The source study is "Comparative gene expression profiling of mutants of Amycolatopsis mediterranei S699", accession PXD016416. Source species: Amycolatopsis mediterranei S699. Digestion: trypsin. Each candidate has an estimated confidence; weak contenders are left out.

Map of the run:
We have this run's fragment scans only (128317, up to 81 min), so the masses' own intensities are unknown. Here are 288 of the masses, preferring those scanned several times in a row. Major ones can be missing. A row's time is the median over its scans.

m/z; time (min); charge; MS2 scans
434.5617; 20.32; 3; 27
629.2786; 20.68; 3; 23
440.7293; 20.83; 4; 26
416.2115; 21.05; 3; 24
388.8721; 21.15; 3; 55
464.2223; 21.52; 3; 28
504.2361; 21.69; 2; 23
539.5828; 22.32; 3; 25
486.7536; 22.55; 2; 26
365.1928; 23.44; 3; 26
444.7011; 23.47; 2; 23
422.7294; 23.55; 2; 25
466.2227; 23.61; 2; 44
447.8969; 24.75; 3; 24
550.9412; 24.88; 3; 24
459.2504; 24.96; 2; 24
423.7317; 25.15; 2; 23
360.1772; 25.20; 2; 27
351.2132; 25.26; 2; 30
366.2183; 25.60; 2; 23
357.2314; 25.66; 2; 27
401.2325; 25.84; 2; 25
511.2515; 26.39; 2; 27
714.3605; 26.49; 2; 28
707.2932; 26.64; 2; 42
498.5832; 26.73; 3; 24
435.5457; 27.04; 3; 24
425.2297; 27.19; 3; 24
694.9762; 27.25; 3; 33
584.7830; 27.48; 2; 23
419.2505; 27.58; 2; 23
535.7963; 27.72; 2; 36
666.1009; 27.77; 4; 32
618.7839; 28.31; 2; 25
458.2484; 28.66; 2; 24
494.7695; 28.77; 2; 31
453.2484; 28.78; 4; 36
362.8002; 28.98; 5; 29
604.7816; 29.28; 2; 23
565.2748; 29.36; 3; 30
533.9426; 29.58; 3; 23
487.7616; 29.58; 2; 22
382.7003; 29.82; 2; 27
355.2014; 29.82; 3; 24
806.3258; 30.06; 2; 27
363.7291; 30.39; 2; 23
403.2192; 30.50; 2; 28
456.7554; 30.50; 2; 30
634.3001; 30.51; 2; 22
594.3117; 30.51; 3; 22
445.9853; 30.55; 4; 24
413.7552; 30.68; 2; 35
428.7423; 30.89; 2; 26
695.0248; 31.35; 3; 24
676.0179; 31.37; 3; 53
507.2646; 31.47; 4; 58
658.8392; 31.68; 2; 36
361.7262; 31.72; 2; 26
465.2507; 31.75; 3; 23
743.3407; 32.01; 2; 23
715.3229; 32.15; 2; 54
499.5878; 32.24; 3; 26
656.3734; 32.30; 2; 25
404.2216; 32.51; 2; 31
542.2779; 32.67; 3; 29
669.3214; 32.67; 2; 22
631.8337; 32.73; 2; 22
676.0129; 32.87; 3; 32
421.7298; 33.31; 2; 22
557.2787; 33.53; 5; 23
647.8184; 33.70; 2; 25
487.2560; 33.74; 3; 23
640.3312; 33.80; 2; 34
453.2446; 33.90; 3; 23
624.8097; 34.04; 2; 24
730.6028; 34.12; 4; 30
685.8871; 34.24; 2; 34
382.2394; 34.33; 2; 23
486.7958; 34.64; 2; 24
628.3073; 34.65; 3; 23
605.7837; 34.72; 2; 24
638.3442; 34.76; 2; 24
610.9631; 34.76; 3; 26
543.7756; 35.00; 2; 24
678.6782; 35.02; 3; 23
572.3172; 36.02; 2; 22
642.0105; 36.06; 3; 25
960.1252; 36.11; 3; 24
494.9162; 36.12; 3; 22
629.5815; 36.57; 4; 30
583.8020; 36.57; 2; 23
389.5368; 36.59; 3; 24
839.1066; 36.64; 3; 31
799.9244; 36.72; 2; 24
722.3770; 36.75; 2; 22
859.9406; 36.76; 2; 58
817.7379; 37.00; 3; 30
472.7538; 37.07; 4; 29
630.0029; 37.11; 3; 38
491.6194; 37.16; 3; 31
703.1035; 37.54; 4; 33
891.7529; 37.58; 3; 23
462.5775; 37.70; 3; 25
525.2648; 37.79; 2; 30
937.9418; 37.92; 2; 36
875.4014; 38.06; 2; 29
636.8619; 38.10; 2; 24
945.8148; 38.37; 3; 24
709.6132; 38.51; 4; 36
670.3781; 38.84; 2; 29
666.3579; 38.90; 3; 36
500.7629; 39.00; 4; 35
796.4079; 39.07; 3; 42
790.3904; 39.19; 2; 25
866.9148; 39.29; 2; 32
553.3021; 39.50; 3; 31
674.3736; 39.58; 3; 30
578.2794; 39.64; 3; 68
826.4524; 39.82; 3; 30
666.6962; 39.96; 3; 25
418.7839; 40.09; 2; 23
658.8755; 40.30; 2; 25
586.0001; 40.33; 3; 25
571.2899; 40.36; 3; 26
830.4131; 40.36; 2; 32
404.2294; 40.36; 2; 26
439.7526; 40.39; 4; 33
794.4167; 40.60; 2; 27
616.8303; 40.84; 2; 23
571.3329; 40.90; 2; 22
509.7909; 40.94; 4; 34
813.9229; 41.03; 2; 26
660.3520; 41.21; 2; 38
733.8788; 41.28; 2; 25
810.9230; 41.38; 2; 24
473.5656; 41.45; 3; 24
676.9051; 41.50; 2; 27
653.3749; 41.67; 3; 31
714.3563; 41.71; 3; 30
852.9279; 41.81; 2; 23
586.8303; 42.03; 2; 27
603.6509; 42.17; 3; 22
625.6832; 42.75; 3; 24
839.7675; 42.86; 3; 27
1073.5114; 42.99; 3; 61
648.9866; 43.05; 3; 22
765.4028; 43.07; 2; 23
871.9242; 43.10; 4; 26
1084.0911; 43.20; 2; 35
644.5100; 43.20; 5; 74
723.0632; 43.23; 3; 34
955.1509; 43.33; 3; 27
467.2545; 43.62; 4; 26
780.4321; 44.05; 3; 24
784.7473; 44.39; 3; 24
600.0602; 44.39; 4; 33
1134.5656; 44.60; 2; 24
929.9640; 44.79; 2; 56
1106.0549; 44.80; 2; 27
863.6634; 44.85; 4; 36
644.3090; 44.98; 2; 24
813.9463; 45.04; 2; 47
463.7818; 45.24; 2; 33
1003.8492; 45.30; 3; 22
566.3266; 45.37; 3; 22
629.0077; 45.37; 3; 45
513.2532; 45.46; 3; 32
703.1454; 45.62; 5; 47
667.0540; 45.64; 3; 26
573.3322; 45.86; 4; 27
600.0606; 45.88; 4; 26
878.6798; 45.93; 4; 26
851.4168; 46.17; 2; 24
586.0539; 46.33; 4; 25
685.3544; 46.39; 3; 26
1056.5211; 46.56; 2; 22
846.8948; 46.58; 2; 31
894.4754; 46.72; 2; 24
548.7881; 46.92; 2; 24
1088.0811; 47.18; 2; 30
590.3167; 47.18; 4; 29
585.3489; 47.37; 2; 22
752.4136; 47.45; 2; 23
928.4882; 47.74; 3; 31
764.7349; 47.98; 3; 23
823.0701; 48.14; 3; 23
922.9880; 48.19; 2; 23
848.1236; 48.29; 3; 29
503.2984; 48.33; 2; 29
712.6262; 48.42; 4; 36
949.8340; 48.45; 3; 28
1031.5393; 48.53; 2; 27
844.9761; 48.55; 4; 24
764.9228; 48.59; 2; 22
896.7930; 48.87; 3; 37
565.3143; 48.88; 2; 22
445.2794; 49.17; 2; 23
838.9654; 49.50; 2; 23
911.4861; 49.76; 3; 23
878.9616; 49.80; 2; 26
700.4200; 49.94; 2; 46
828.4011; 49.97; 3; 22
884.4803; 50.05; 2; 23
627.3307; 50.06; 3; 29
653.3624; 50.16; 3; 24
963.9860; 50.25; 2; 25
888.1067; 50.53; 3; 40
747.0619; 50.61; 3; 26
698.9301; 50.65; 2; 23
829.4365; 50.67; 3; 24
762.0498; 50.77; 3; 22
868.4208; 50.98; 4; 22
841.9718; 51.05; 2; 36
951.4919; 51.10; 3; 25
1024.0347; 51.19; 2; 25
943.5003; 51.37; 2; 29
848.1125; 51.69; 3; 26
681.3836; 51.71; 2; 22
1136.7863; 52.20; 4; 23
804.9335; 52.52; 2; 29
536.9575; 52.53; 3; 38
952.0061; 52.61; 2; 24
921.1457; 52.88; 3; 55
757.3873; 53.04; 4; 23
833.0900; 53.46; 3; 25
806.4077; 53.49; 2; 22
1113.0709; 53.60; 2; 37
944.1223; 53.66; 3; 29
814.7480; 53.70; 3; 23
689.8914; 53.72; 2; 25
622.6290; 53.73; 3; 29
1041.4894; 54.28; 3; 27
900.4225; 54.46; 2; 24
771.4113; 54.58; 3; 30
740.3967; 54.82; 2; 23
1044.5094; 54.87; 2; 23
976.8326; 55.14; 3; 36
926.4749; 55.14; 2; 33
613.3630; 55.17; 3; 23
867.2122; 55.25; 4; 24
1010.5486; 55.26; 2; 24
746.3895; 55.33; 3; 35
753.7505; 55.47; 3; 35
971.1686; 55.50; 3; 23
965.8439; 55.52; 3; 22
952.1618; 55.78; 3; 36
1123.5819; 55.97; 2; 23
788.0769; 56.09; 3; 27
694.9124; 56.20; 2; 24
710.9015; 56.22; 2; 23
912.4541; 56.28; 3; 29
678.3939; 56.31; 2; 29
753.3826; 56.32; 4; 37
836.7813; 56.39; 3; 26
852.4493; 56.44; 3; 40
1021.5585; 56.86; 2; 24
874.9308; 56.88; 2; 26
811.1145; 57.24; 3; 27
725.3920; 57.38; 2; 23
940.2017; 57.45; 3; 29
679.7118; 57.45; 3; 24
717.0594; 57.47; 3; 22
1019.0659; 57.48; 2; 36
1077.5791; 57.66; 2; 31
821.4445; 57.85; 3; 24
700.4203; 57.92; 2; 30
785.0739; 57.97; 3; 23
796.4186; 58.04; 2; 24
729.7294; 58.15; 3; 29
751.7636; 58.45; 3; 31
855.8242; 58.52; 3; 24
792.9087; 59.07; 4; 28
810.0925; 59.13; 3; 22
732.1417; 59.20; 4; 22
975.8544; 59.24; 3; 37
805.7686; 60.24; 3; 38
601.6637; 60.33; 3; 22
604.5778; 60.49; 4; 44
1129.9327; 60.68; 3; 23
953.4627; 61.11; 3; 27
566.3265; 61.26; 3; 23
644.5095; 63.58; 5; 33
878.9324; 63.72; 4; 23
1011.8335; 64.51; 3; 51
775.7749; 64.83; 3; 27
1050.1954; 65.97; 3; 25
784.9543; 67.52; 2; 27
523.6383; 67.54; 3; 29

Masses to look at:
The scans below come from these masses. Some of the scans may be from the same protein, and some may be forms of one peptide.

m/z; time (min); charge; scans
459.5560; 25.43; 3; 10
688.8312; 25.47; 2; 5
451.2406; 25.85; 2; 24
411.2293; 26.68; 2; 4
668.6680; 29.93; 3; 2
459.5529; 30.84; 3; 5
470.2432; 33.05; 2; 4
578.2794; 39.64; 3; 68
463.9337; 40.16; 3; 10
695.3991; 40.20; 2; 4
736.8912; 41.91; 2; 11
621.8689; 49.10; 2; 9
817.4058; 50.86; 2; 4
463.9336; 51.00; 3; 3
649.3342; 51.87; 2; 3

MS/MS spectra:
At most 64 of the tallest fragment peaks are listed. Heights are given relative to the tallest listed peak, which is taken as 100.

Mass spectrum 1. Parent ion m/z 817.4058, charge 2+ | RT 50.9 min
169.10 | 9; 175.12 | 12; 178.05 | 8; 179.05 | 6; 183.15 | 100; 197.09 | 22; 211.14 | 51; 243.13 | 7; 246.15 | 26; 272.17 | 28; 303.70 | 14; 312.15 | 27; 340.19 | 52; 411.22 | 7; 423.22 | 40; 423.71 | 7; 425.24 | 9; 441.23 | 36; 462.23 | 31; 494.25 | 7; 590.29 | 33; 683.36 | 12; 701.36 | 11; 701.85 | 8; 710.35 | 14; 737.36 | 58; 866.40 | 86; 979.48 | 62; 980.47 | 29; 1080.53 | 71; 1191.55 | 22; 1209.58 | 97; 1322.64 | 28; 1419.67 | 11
First choice: (+42.01)-TAPIETLEFQSEAR
Confidence: 99%
From: Chaperone protein HtpG (htpG, A0A9R0NYC8)
Fragment matches:
y1	175.12
y2	246.15
y4	462.23
y5	590.29
y6	737.36
y7	866.40
y8	979.48
y9	1080.53
y10	1209.58
y12²⁺	710.35
b3	312.15
b4	425.24
y10-H2O	1191.55
y12-H2O²⁺	701.36
y12-NH3²⁺	701.85
b2-H2O	197.09
int(AP)	169.10
int(PI-CO)	183.15
int(PI)	211.14
int(IE)	243.13
int(PIE)	340.19
int(APIE)	411.22
int(PIET)	441.23
int(PIETLE)	683.36

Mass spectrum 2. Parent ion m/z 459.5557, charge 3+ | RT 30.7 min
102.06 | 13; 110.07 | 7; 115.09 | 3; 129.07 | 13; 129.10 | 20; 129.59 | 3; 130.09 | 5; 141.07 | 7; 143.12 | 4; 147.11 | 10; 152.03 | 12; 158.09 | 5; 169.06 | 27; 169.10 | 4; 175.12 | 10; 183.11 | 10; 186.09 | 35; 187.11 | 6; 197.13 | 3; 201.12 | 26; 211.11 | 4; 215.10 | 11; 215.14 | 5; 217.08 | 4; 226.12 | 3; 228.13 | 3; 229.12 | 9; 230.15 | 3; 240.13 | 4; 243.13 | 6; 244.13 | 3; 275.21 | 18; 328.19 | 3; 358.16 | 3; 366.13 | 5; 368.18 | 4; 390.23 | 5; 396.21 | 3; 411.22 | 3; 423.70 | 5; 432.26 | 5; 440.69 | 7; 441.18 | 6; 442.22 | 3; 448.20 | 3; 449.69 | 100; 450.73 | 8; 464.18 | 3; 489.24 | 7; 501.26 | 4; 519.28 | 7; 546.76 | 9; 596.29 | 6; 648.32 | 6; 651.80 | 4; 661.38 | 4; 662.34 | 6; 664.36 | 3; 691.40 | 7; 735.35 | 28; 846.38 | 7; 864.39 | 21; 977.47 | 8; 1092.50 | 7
First choice: GQVDLESEEDKK
Confidence: 99%
From: Chaperone protein HtpG (htpG, A0A9R0NYC8)
Fragment matches:
y1	147.11
y2	275.21
y3	390.23
y4	519.28
y5	648.32
y6	735.35
y6²⁺	368.18
y7	864.39
y8	977.47
y8²⁺	489.24
y9	1092.50
y9²⁺	546.76
y10²⁺	596.29
b2	186.09
y1-H2O	129.10
y1-NH3	130.09
y2-NH3²⁺	129.59
y3-NH3²⁺	187.11
y4-H2O	501.26
y7-H2O	846.38
y7-H2O²⁺	423.70
y11-NH3²⁺	651.80
b2-NH3	169.06
a2	158.09
int(VDL)	328.19
int(DLE)	358.16
imm E	102.06

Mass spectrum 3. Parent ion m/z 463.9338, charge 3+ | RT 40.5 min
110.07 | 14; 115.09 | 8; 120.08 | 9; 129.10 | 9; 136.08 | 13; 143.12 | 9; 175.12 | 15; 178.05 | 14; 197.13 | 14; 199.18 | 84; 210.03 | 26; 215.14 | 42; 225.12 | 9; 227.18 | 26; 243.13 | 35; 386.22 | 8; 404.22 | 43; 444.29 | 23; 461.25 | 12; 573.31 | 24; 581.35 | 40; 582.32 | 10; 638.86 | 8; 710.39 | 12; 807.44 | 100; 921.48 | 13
First choice: ILELNPEHGLVR
Confidence: 99%
From: Chaperone protein HtpG (htpG, A0A9R0NYC8)
Fragment matches:
y1	175.12
y4	444.29
y5	581.35
y6	710.39
y7	807.44
y7²⁺	404.22
y8	921.48
y8²⁺	461.25
y11²⁺	638.86
b2	227.18
y10-H2O²⁺	573.31
a2	199.18
int(LE-CO)	215.14
int(LE-H2O)	225.12
int(LE)	243.13
imm H	110.07

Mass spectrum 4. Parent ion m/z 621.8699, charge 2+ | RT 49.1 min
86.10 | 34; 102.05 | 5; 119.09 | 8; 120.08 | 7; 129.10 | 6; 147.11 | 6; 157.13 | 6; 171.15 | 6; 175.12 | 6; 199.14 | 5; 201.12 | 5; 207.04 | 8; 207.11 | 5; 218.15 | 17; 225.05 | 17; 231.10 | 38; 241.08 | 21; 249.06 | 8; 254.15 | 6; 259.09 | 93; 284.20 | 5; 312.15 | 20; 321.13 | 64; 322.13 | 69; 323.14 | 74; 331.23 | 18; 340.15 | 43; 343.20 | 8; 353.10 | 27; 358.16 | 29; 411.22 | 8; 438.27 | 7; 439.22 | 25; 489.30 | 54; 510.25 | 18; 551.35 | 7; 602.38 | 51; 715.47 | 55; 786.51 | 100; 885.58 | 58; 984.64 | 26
First choice: EEVVALIGTIAK
Confidence: 99%
From: Chaperone protein HtpG (htpG, A0A9R0NYC8)
Fragment matches:
y1	147.11
y2	218.15
y3	331.23
y5	489.30
y6	602.38
y7	715.47
y8	786.51
y9	885.58
y10	984.64
b2	259.09
b3	358.16
y1-H2O	129.10
y2-NH3	201.12
b2-H2O	241.08
b3-H2O	340.15
b4-H2O	439.22
b5-H2O	510.25
a1	102.05
a2	231.10
int(VV-CO)	171.15
int(VV)	199.14
int(VAL)	284.20
int(GTIA)	343.20
imm L/I	86.10

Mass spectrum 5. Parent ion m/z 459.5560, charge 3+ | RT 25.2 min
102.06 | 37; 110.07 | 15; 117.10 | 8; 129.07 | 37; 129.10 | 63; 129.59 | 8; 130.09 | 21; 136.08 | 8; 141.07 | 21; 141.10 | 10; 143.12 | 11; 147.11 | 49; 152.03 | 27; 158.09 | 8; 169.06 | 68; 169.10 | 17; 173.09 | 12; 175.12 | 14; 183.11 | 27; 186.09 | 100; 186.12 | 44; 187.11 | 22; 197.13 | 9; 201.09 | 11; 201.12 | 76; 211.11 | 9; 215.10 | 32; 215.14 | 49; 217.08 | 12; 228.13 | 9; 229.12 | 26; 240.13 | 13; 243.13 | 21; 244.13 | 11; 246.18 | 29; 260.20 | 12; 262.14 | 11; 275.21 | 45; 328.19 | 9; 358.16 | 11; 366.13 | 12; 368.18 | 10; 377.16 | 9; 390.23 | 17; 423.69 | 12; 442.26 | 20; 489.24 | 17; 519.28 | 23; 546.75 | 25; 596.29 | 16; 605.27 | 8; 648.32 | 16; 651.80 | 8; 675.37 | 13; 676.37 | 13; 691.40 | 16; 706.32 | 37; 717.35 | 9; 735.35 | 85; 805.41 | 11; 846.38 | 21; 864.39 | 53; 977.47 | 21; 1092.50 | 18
Same precursor as scan 2, but 5 min earlier. The peaks in common include that scan's y6, y6²⁺, y7, y8, y8²⁺, y9, y9²⁺ and y10²⁺.
First choice: GQVDLESEEDKK
Confidence: 99%
From: Chaperone protein HtpG (htpG, A0A9R0NYC8)
Fragment matches:
y1	147.11
y2	275.21
y3	390.23
y4	519.28
y5	648.32
y6	735.35
y6²⁺	368.18
y7	864.39
y8	977.47
y8²⁺	489.24
y9	1092.50
y9²⁺	546.75
y10²⁺	596.29
b2	186.09
y1-H2O	129.10
y1-NH3	130.09
y2-NH3²⁺	129.59
y3-NH3²⁺	187.11
y7-H2O	846.38
y7-H2O²⁺	423.69
y11-NH3²⁺	651.80
b2-NH3	169.06
a2	158.09
int(DL-CO)	201.12
int(VD)	215.10
int(LE-CO)	215.14
int(ES)	217.08
int(QV)	228.13
int(DL)	229.12
int(LE)	243.13
int(DK)	244.13
int(VDL)	328.19
int(DLE)	358.16
imm E	102.06

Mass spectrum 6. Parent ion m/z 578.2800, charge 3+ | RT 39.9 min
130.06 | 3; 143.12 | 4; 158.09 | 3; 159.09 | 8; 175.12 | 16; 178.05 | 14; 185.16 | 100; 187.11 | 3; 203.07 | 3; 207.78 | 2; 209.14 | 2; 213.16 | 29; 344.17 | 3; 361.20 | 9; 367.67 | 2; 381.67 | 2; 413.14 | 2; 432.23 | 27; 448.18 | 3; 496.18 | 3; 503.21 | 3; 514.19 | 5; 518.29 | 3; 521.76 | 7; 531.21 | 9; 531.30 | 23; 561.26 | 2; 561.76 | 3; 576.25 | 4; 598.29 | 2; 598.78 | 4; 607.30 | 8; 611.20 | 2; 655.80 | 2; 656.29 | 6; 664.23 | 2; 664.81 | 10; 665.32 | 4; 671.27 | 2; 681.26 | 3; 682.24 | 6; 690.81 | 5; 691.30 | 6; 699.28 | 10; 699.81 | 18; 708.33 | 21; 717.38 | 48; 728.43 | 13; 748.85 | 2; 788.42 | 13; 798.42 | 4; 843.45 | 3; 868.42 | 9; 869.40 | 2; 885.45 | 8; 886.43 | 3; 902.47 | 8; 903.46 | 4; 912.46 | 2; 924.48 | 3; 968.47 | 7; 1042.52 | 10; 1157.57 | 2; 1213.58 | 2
First choice: HVSHDWQDPLETIR
Confidence: 90%
From: Chaperone protein HtpG (htpG, A0A9R0NYC8)
Fragment matches:
y1	175.12
y4	518.29
y6	728.43
y7	843.45
y12²⁺	748.85
b5	576.25
b6²⁺	381.67
b8²⁺	503.21
y1-NH3	158.09
a2	209.14
imm W	159.09

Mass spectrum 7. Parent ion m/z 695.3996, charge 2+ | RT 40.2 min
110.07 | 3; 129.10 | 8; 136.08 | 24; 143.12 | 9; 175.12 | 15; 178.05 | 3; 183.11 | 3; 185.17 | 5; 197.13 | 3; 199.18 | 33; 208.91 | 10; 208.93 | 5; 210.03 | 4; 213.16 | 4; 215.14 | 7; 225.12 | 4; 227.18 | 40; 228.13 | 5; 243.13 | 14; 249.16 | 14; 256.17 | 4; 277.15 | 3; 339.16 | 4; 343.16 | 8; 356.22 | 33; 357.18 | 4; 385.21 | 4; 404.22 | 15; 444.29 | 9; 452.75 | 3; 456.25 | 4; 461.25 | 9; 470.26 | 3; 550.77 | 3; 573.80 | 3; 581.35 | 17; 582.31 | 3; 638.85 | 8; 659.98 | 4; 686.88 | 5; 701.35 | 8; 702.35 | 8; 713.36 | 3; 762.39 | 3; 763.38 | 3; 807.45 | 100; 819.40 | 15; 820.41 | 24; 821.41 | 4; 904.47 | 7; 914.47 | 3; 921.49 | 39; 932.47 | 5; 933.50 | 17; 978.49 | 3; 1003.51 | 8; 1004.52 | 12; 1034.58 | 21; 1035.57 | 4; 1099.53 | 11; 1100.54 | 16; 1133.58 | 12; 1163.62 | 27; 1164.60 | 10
Same neutral mass as scan 3, at another charge and at about the same time. Recurring here: scan 3's y1, y4, y5, y7, y7²⁺, y8, y8²⁺ and y11²⁺.
First choice: ILELNPEHGLVR
Confidence: 99%
From: Chaperone protein HtpG (htpG, A0A9R0NYC8)
Fragment matches:
y1	175.12
y4	444.29
y5	581.35
y7	807.45
y7²⁺	404.22
y8	921.49
y8²⁺	461.25
y9	1034.58
y10	1163.62
y10²⁺	582.31
y11²⁺	638.85
b2	227.18
b3	356.22
y8-NH3	904.47
y10-NH3²⁺	573.80
a2	199.18
p-NH3²⁺	686.88
int(LV-CO)	185.17
int(LV)	213.16
int(LE-CO)	215.14
int(LE-H2O)	225.12
int(LN)	228.13
int(LE)	243.13
int(ELN-H2O)	339.16
int(ELN)	357.18
int(LELN)	470.26
imm H	110.07

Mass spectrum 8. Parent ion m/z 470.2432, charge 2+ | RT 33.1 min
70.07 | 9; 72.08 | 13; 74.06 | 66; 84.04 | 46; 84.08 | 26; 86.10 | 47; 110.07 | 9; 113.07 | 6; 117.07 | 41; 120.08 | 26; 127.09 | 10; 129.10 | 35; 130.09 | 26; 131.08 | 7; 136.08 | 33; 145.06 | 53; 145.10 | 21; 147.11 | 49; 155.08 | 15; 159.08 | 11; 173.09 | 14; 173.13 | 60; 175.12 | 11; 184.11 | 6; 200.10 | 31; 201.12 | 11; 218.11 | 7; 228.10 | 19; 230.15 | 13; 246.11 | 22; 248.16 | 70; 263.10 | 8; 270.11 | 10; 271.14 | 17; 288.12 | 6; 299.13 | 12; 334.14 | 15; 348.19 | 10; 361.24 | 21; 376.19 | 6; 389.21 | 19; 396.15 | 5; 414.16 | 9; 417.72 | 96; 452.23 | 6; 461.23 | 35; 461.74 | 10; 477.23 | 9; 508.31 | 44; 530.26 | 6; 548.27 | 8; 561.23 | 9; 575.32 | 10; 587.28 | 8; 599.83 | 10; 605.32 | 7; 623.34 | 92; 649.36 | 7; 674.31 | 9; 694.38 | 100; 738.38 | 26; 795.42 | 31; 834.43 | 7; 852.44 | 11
First choice: SGTADFLTK
Confidence: 99%
From: Chaperone protein HtpG (htpG, A0A9R0NYC8)
Fragment matches:
y1	147.11
y2	248.16
y3	361.24
y4	508.31
y5	623.34
y6	694.38
y7	795.42
y8	852.44
b2	145.06
b3	246.11
y1-H2O	129.10
y1-NH3	130.09
y2-H2O	230.15
y7-H2O²⁺	389.21
y8-H2O	834.43
y8-H2O²⁺	417.72
b3-H2O	228.10
b4-H2O	299.13
b5-H2O	414.16
b6-H2O	561.23
b7-H2O	674.31
a2	117.07
a3	218.11
p-H2O²⁺	461.23
int(GT-CO)	131.08
int(TA-CO)	145.10
int(TA-H2O)	155.08
int(GT)	159.08
int(TA)	173.09
int(DF)	263.10
int(TAD-H2O)	270.11
int(TAD)	288.12
int(ADF)	334.14
int(DFL)	376.19
int(DFLT)	477.23
imm T	74.06
imm K-NH3	84.08
imm L/I	86.10
imm F	120.08

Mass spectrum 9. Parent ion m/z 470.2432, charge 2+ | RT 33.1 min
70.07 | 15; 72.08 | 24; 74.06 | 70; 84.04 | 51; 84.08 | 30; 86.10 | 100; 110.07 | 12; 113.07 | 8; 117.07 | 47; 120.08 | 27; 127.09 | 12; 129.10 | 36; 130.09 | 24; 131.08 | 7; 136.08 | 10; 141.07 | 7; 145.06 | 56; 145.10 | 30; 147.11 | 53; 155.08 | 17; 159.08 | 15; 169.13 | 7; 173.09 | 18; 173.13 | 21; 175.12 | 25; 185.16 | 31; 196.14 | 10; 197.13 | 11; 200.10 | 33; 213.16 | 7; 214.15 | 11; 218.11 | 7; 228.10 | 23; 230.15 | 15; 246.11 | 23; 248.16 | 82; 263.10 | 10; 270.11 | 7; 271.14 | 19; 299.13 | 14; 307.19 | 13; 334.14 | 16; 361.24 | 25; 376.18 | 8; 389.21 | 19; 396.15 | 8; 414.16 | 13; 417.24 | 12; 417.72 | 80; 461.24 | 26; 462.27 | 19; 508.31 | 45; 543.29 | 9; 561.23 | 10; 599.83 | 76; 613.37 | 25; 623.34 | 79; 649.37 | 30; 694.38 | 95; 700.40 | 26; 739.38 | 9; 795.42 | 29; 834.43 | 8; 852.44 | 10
The same precursor as scan 8 and at about the same time. The peaks in common include scan 8's y1, y2, y3, y4, y5, y6, y7 and y8.
First choice: SGTADFLTK
Confidence: 99%
From: Chaperone protein HtpG (htpG, A0A9R0NYC8)
Fragment matches:
y1	147.11
y2	248.16
y3	361.24
y4	508.31
y5	623.34
y6	694.38
y7	795.42
y8	852.44
b2	145.06
b3	246.11
y1-H2O	129.10
y1-NH3	130.09
y2-H2O	230.15
y7-H2O²⁺	389.21
y8-H2O	834.43
y8-H2O²⁺	417.72
b3-H2O	228.10
b4-H2O	299.13
b5-H2O	414.16
b6-H2O	561.23
a2	117.07
a3	218.11
p-H2O²⁺	461.24
int(GT-CO)	131.08
int(GT-H2O)	141.07
int(TA-CO)	145.10
int(TA-H2O)	155.08
int(GT)	159.08
int(TA)	173.09
int(DF)	263.10
int(ADF)	334.14
int(DFL)	376.18
imm T	74.06
imm K-NH3	84.08
imm L/I	86.10
imm F	120.08

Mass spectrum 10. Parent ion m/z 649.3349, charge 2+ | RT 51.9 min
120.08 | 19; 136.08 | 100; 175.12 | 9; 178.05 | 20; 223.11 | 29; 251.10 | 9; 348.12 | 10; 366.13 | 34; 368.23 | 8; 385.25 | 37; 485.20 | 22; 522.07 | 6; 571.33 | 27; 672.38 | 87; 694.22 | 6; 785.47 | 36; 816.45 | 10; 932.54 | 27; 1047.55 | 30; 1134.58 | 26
First choice: YSDFITWPIR
Confidence: 99%
From: Chaperone protein HtpG (htpG, A0A9R0NYC8)
Fragment matches:
y1	175.12
y3	385.25
y4	571.33
y5	672.38
y6	785.47
y7	932.54
y8	1047.55
y9	1134.58
b2	251.10
b3	366.13
y3-NH3	368.23
b3-H2O	348.12
a2	223.11
imm F	120.08
imm Y	136.08

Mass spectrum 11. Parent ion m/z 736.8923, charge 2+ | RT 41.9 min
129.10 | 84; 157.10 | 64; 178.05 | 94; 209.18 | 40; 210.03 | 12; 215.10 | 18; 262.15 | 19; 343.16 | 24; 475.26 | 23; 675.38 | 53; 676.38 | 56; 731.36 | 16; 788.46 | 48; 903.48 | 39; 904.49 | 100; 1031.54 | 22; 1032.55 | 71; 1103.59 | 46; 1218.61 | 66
First choice: GVVDAQDLSLNVSR
Confidence: 99%
From: Chaperone protein HtpG (htpG, A0A9R0NYC8)
Fragment matches:
y2	262.15
y4	475.26
y6	675.38
y7	788.46
y8	903.48
y9	1031.54
b2	157.10
a2	129.10

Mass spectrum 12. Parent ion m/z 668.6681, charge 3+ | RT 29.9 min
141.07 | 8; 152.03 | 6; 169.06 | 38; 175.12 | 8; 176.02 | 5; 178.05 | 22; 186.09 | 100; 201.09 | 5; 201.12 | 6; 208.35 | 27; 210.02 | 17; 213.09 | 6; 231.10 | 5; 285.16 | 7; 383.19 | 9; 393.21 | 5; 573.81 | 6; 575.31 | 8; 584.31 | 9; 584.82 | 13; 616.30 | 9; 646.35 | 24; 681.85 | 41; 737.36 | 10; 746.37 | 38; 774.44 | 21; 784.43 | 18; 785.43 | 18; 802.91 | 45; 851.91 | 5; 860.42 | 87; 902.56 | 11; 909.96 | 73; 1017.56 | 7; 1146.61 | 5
Compared with scan 5, the neutral mass is about 627.34 Da heavier. Shared peaks include that scan's b2. Shifted by that mass, divided by the ion's charge: scan 5's y1 to 774.44 (y7 here), y3 to 1017.56 (y9 here), y4 to 1146.61 (y10 here), y6²⁺ to 681.85 (y12²⁺ here), y8²⁺ to 802.91 (y14²⁺ here).
First choice: GQVDLESEEDKKATEVAR
Confidence: 99%
From: Chaperone protein HtpG (htpG, A0A9R0NYC8)
Fragment matches:
y1	175.12
y5	575.31
y6	646.35
y7	774.44
y9	1017.56
y10	1146.61
y10²⁺	573.81
y12²⁺	681.85
y13²⁺	746.37
y14²⁺	802.91
y15²⁺	860.42
y16²⁺	909.96
b2	186.09
b3	285.16
y13-H2O²⁺	737.36
y15-NH3²⁺	851.91
b2-NH3	169.06
int(TE-H2O)	213.09
int(TE)	231.10

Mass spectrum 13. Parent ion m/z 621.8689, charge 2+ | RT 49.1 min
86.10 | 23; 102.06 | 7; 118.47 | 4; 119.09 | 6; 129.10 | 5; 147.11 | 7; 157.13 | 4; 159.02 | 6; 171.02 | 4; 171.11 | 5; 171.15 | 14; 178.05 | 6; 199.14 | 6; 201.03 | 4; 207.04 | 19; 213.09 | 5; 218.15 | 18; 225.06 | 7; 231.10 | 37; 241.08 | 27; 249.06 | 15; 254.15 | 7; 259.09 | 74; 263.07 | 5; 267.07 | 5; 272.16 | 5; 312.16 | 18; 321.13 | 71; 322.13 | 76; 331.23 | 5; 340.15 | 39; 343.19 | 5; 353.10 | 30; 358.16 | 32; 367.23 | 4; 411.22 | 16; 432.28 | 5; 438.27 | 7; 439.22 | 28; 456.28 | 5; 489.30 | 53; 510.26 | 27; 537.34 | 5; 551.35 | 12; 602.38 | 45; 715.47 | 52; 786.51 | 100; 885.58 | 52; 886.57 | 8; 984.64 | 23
The same precursor as scan 4 and at about the same time. Recurring here: that scan's y2, y3, y5, y6, y7, y8, y9 and y10.
First choice: EEVVALIGTIAK
Confidence: 99%
From: Chaperone protein HtpG (htpG, A0A9R0NYC8)
Fragment matches:
y1	147.11
y2	218.15
y3	331.23
y4	432.28
y5	489.30
y6	602.38
y7	715.47
y8	786.51
y9	885.58
y10	984.64
b2	259.09
b3	358.16
y1-H2O	129.10
b2-H2O	241.08
b3-H2O	340.15
b4-H2O	439.22
b5-H2O	510.26
a1	102.06
a2	231.10
int(VA)	171.11
int(VV-CO)	171.15
int(VV)	199.14
int(IGT-H2O)	254.15
int(IGT)	272.16
imm L/I	86.10

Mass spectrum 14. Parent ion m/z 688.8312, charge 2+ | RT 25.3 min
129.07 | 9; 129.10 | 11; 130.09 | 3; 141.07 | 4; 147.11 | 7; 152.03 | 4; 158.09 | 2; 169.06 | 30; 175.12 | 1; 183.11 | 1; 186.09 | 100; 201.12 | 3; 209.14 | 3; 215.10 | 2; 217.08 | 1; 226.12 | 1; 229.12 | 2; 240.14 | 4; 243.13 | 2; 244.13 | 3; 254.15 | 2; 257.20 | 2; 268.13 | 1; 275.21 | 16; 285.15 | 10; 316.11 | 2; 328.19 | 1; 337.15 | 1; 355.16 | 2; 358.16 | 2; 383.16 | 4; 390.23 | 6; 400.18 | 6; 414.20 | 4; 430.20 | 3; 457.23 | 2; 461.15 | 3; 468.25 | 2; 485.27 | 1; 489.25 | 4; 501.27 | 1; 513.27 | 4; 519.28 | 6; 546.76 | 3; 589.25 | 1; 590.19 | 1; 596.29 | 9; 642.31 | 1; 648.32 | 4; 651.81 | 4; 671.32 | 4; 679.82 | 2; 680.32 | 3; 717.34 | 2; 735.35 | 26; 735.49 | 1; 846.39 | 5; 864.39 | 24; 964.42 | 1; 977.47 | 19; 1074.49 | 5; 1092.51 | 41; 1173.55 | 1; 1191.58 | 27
The same neutral mass as scan 5, in a different charge state and at about the same time. The peaks in common include scan 5's y5, y6, y7, y8, y8²⁺, y9, y9²⁺ and y10²⁺.
First choice: GQVDLESEEDKK
Confidence: 99%
From: Chaperone protein HtpG (htpG, A0A9R0NYC8)
Fragment matches:
y1	147.11
y2	275.21
y3	390.23
y4	519.28
y5	648.32
y6	735.35
y7	864.39
y8	977.47
y8²⁺	489.25
y9	1092.51
y9²⁺	546.76
y10	1191.58
y10²⁺	596.29
b2	186.09
b3	285.15
b4	400.18
b5	513.27
b6	642.31
y1-H2O	129.10
y1-NH3	130.09
y2-H2O	257.20
y4-H2O	501.27
y6-H2O	717.34
y7-H2O	846.39
y9-H2O	1074.49
y10-H2O	1173.55
y11-NH3²⁺	651.81
b2-NH3	169.06
b3-NH3	268.13
b4-NH3	383.16
a2	158.09
a5	485.27
p-H2O²⁺	679.82
p-NH3²⁺	680.32
int(DL-CO)	201.12
int(VD)	215.10
int(ES)	217.08
int(DL)	229.12
int(LE)	243.13
int(DK)	244.13
int(VDL)	328.19
int(DLE)	358.16
int(VDLE)	457.23
int(SEED)	461.15

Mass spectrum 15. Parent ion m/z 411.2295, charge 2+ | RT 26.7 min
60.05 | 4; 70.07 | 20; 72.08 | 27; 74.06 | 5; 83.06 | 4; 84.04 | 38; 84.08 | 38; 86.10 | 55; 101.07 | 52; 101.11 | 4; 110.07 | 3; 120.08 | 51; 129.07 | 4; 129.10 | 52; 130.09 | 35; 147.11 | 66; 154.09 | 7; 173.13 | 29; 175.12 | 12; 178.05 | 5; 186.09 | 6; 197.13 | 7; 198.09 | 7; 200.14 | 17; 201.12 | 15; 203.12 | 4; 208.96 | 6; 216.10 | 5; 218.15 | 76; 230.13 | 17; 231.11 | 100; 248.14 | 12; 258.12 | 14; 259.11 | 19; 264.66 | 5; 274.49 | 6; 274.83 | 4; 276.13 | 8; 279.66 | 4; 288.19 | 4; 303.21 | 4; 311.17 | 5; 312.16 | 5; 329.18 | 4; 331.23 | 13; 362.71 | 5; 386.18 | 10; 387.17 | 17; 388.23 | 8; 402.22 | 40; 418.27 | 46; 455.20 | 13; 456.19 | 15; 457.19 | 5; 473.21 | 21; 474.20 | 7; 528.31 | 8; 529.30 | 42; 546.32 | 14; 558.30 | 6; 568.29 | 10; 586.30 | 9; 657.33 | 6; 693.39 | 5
First choice: QFQSIAK
Confidence: 99%
From: Chaperone protein HtpG (htpG, A0A9R0NYC8)
Fragment matches:
y1	147.11
y2	218.15
y3	331.23
y4	418.27
y5	546.32
y6	693.39
b2	276.13
y1-H2O	129.10
y1-NH3	130.09
y2-H2O	200.14
y2-NH3	201.12
y5-H2O	528.31
y5-NH3	529.30
y5-H2O²⁺	264.66
b2-H2O	258.12
b2-NH3	259.11
b3-H2O	386.18
b3-NH3	387.17
b4-H2O	473.21
b4-NH3	474.20
b5-H2O	586.30
b6-H2O	657.33
a1	101.07
a2	248.14
p-H2O²⁺	402.22
int(QS-H2O)	198.09
int(QS)	216.10
int(QSI-H2O)	311.17
int(QSI)	329.18
imm S	60.05
imm Q-NH3	84.04
imm K-NH3	84.08
imm L/I	86.10
imm K	101.11
imm F	120.08

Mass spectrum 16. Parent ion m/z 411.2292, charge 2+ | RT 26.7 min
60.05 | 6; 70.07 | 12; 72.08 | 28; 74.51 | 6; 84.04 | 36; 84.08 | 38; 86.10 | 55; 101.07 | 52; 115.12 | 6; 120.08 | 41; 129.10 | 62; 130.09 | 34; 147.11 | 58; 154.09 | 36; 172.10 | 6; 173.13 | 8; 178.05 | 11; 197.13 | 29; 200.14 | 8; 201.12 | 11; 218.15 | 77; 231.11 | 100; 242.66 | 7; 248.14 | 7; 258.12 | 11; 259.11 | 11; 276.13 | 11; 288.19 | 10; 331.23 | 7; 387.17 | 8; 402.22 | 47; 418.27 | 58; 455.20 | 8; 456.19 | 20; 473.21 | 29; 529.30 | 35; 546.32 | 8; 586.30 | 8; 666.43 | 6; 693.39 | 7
Same precursor as scan 15 and at about the same time. The peaks in common include scan 15's b2, y1, y2, y3, y4, y5 and y6.
First choice: QFQSIAK
Confidence: 99%
From: Chaperone protein HtpG (htpG, A0A9R0NYC8)
Fragment matches:
y1	147.11
y2	218.15
y3	331.23
y4	418.27
y5	546.32
y6	693.39
b2	276.13
y1-H2O	129.10
y1-NH3	130.09
y2-H2O	200.14
y2-NH3	201.12
y5-NH3	529.30
b2-H2O	258.12
b2-NH3	259.11
b3-NH3	387.17
b4-H2O	473.21
b5-H2O	586.30
a1	101.07
a2	248.14
p-H2O²⁺	402.22
imm S	60.05
imm Q-NH3	84.04
imm K-NH3	84.08
imm L/I	86.10
imm F	120.08

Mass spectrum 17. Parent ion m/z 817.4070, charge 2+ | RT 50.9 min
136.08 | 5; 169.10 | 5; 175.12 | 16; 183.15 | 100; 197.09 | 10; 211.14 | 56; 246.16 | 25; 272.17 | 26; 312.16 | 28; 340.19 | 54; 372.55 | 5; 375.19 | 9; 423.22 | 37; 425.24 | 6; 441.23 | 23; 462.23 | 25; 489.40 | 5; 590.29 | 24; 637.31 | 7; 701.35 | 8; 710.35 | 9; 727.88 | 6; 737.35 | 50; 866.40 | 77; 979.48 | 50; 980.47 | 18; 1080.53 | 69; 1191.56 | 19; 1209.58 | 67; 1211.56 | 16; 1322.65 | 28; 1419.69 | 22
The same precursor as scan 1 and at about the same time. The peaks in common include scan 1's y4, y5, y6, y7, y8, y9, y10 and y12²⁺.
First choice: (+42.01)-TAPIETLEFQSEAR
Confidence: 99%
From: Chaperone protein HtpG (htpG, A0A9R0NYC8)
Fragment matches:
y1	175.12
y2	246.16
y3	375.19
y4	462.23
y5	590.29
y6	737.35
y7	866.40
y8	979.48
y9	1080.53
y10	1209.58
y11	1322.65
y12	1419.69
y12²⁺	710.35
b3	312.16
b4	425.24
y10-H2O	1191.56
y12-H2O²⁺	701.35
b2-H2O	197.09
b6-H2O	637.31
int(AP)	169.10
int(PI-CO)	183.15
int(PI)	211.14
int(PIE)	340.19
int(PIET)	441.23

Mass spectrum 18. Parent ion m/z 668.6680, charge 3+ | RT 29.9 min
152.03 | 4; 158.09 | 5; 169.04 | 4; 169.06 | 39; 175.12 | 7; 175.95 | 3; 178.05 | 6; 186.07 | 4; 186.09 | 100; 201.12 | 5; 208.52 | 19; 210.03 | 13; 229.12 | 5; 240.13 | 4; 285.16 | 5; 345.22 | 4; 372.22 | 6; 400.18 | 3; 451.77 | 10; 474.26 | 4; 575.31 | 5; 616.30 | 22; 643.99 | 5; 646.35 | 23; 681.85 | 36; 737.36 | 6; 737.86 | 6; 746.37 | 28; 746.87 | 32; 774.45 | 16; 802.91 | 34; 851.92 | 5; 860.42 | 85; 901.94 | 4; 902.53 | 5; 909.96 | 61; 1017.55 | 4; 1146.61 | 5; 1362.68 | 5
Same precursor as scan 12 and at about the same time. Shared peaks include scan 12's y7, y9, y10, y12²⁺, y13²⁺, y14²⁺, y15²⁺ and y16²⁺.
First choice: GQVDLESEEDKKATEVAR
Confidence: 99%
From: Chaperone protein HtpG (htpG, A0A9R0NYC8)
Fragment matches:
y1	175.12
y3	345.22
y4	474.26
y5	575.31
y6	646.35
y7	774.45
y8	902.53
y8²⁺	451.77
y9	1017.55
y10	1146.61
y12	1362.68
y12²⁺	681.85
y13²⁺	746.37
y14²⁺	802.91
y15²⁺	860.42
y16²⁺	909.96
b2	186.09
b3	285.16
b4	400.18
y13-H2O²⁺	737.36
y13-NH3²⁺	737.86
y15-NH3²⁺	851.92
b2-NH3	169.06
a2	158.09
int(DL-CO)	201.12
int(DL)	229.12

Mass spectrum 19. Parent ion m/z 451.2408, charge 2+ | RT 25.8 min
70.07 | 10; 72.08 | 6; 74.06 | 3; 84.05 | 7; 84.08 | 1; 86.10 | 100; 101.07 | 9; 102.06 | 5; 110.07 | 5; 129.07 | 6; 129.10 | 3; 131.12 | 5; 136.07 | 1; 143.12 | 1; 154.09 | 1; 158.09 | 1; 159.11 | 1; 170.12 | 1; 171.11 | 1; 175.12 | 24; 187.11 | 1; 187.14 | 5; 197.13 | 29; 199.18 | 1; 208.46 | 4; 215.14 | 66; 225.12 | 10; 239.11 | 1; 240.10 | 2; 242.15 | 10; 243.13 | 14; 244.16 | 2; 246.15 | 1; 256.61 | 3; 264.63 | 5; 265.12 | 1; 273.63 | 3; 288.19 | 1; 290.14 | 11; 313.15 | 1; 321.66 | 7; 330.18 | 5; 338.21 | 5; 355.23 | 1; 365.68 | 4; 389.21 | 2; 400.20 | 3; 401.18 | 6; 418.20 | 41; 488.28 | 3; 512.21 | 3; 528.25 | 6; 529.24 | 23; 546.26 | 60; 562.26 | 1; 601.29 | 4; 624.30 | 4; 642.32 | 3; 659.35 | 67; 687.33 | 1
First choice: EILQQDR
Confidence: 99%
From: Chaperone protein HtpG (htpG, A0A9R0NYC8)
Fragment matches:
y1	175.12
y2	290.14
y3	418.20
y4	546.26
y4²⁺	273.63
y5	659.35
y5²⁺	330.18
b2	243.13
y1-NH3	158.09
y3-H2O	400.20
y3-NH3	401.18
y4-H2O	528.25
y4-NH3	529.24
y4-H2O²⁺	264.63
y4-NH3²⁺	265.12
y5-NH3	642.32
y5-NH3²⁺	321.66
b2-H2O	225.12
b3-H2O	338.21
a1	102.06
a2	215.14
int(LQ)	242.15
int(ILQ)	355.23
imm E-H2O	84.05
imm L/I	86.10
imm Q	101.07

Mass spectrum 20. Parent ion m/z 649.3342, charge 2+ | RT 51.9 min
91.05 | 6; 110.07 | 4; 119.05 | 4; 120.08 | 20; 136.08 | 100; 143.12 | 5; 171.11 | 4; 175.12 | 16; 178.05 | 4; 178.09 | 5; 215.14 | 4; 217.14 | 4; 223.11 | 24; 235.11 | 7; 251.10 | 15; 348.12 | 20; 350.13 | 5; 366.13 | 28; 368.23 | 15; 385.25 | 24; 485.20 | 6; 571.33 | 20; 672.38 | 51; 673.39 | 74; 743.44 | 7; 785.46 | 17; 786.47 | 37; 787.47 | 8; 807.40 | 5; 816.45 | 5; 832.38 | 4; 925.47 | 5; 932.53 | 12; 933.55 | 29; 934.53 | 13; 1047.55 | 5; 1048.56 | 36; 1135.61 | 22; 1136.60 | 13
The same precursor as scan 10 and at about the same time. The peaks in common include that scan's b3, y1, y3, y4, y5, y6, y7 and y8.
First choice: YSDFITWPIR
Confidence: 99%
From: Chaperone protein HtpG (htpG, A0A9R0NYC8)
Fragment matches:
y1	175.12
y3	385.25
y4	571.33
y5	672.38
y6	785.46
y7	932.53
y8	1047.55
b2	251.10
b3	366.13
y3-NH3	368.23
b3-H2O	348.12
a2	223.11
int(IT)	215.14
int(SDF)	350.13
imm F	120.08
imm Y	136.08

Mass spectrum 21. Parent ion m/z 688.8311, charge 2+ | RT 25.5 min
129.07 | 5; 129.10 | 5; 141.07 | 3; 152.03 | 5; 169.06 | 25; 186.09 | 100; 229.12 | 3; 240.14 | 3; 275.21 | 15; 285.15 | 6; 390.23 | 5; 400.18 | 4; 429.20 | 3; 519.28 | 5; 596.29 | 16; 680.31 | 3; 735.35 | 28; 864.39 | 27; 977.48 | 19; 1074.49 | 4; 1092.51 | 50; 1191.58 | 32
The same precursor as scan 14 and at about the same time. The peaks in common include that scan's y3, y4, y6, y7, y8, y9, y10 and y10²⁺.
First choice: GQVDLESEEDKK
Confidence: 99%
From: Chaperone protein HtpG (htpG, A0A9R0NYC8)
Fragment matches:
y2	275.21
y3	390.23
y4	519.28
y6	735.35
y7	864.39
y8	977.48
y9	1092.51
y10	1191.58
y10²⁺	596.29
b2	186.09
b3	285.15
b4	400.18
y1-H2O	129.10
y9-H2O	1074.49
b2-NH3	169.06
p-NH3²⁺	680.31
int(DL)	229.12

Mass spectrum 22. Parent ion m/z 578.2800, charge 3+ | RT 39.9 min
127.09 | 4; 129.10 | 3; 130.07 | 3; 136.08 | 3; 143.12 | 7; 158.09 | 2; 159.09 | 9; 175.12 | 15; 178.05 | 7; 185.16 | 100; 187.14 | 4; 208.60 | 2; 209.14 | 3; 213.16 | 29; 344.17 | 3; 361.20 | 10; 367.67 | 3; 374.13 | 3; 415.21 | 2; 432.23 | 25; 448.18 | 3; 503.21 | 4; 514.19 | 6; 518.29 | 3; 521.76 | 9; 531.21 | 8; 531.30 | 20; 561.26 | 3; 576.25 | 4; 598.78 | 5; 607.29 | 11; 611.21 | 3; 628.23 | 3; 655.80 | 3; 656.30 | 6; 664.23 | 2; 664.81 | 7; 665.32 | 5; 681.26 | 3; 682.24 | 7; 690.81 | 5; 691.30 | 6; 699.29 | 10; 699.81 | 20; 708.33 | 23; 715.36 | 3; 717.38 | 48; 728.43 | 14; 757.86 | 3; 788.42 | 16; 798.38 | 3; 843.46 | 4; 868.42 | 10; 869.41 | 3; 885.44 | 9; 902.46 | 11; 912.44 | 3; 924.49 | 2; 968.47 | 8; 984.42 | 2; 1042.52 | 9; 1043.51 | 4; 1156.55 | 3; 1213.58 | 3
Same precursor as scan 6 and at about the same time. Recurring here: that scan's b5, b8²⁺, y1, y4, y6 and y7.
First choice: HVSHDWQDPLETIR
Confidence: 90%
From: Chaperone protein HtpG (htpG, A0A9R0NYC8)
Fragment matches:
y1	175.12
y4	518.29
y6	728.43
y7	843.46
b5	576.25
b8²⁺	503.21
y1-NH3	158.09
a2	209.14
imm W	159.09

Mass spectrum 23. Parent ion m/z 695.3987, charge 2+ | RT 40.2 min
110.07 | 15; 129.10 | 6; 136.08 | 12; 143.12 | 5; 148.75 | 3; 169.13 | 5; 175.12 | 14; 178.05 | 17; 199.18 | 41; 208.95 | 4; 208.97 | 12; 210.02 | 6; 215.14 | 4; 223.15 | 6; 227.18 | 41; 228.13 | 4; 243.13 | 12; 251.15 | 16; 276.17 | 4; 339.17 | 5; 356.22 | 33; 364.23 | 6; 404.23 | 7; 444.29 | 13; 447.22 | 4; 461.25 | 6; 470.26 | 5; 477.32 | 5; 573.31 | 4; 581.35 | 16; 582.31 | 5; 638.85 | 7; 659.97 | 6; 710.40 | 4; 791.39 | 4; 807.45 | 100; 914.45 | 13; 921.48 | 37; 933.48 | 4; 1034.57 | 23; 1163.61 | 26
Same precursor as scan 7 and at about the same time. Shared peaks include scan 7's y7, y7²⁺, y8, y8²⁺, y9, y10, y10²⁺ and y11²⁺.
First choice: ILELNPEHGLVR
Confidence: 99%
From: Chaperone protein HtpG (htpG, A0A9R0NYC8)
Fragment matches:
y1	175.12
y4	444.29
y5	581.35
y6	710.40
y7	807.45
y7²⁺	404.23
y8	921.48
y8²⁺	461.25
y9	1034.57
y10	1163.61
y10²⁺	582.31
y11²⁺	638.85
b2	227.18
b3	356.22
y10-H2O²⁺	573.31
a2	199.18
int(LE-CO)	215.14
int(LN)	228.13
int(LE)	243.13
int(LELN)	470.26
imm H	110.07

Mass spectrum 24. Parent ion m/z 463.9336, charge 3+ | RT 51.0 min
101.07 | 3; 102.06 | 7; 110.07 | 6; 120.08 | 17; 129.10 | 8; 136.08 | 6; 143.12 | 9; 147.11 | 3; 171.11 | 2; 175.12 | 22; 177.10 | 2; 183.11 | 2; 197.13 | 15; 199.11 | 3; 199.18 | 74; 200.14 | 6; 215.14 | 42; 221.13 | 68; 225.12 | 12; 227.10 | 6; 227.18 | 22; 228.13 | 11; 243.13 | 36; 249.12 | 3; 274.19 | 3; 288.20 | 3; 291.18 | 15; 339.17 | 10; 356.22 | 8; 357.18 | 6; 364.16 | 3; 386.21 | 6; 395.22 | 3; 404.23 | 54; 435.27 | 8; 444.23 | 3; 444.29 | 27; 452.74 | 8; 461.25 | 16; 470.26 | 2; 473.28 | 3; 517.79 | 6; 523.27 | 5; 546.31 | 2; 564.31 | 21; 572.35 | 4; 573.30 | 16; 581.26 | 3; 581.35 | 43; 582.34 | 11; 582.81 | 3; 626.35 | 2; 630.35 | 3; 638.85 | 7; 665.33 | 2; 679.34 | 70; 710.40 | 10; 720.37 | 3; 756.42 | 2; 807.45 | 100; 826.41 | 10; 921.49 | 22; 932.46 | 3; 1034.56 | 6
The same precursor as scan 3, but 11 min later. The peaks in common include that scan's y4, y5, y6, y7, y7²⁺, y8, y8²⁺ and y11²⁺.
First choice: ILELNPEHGLVR
Confidence: 99%
From: Chaperone protein HtpG (htpG, A0A9R0NYC8)
Fragment matches:
y1	175.12
y2	274.19
y4	444.29
y5	581.35
y5²⁺	291.18
y6	710.40
y7	807.45
y7²⁺	404.23
y8	921.49
y8²⁺	461.25
y9	1034.56
y9²⁺	517.79
y11²⁺	638.85
b2	227.18
b3	356.22
y7-H2O²⁺	395.22
y8-NH3²⁺	452.74
y10-H2O²⁺	573.30
a2	199.18
int(GL-CO)	143.12
int(GL)	171.11
int(PE-CO)	199.11
int(LN-CO)	200.14
int(LE-CO)	215.14
int(LE-H2O)	225.12
int(PE)	227.10
int(LN)	228.13
int(LE)	243.13
int(ELN-H2O)	339.17
int(ELN)	357.18
imm E	102.06
imm H	110.07

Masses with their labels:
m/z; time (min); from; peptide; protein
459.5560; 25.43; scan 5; GQVDLESEEDKK; htpG
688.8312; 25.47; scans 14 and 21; GQVDLESEEDKK; htpG
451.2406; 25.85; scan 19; EILQQDR; htpG
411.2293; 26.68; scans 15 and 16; QFQSIAK; htpG
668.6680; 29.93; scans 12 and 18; GQVDLESEEDKKATEVAR; htpG
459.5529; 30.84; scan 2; GQVDLESEEDKK; htpG
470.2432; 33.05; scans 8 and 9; SGTADFLTK; htpG
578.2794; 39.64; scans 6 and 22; HVSHDWQDPLETIR; htpG
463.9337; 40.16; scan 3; ILELNPEHGLVR; htpG
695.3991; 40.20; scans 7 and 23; ILELNPEHGLVR; htpG
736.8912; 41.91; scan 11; GVVDAQDLSLNVSR; htpG
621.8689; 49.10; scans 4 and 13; EEVVALIGTIAK; htpG
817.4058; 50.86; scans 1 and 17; (+42.01)-TAPIETLEFQSEAR; htpG
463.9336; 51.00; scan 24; ILELNPEHGLVR; htpG
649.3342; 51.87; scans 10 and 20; YSDFITWPIR; htpG

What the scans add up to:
- Scans 1, 2, 3, 4, 5, 6, 7, 8, 9, 10, 11, 12, 13, 14, 15, 16, 17, 18, 19, 20, 21, 22, 23 and 24: 11 peptides of Chaperone protein HtpG (htpG, A0A9R0NYC8). These scans cover residues 2-15, 89-109, 206-215, 253-266, 324-344, 478-502 and 568-579 of its 631 residues.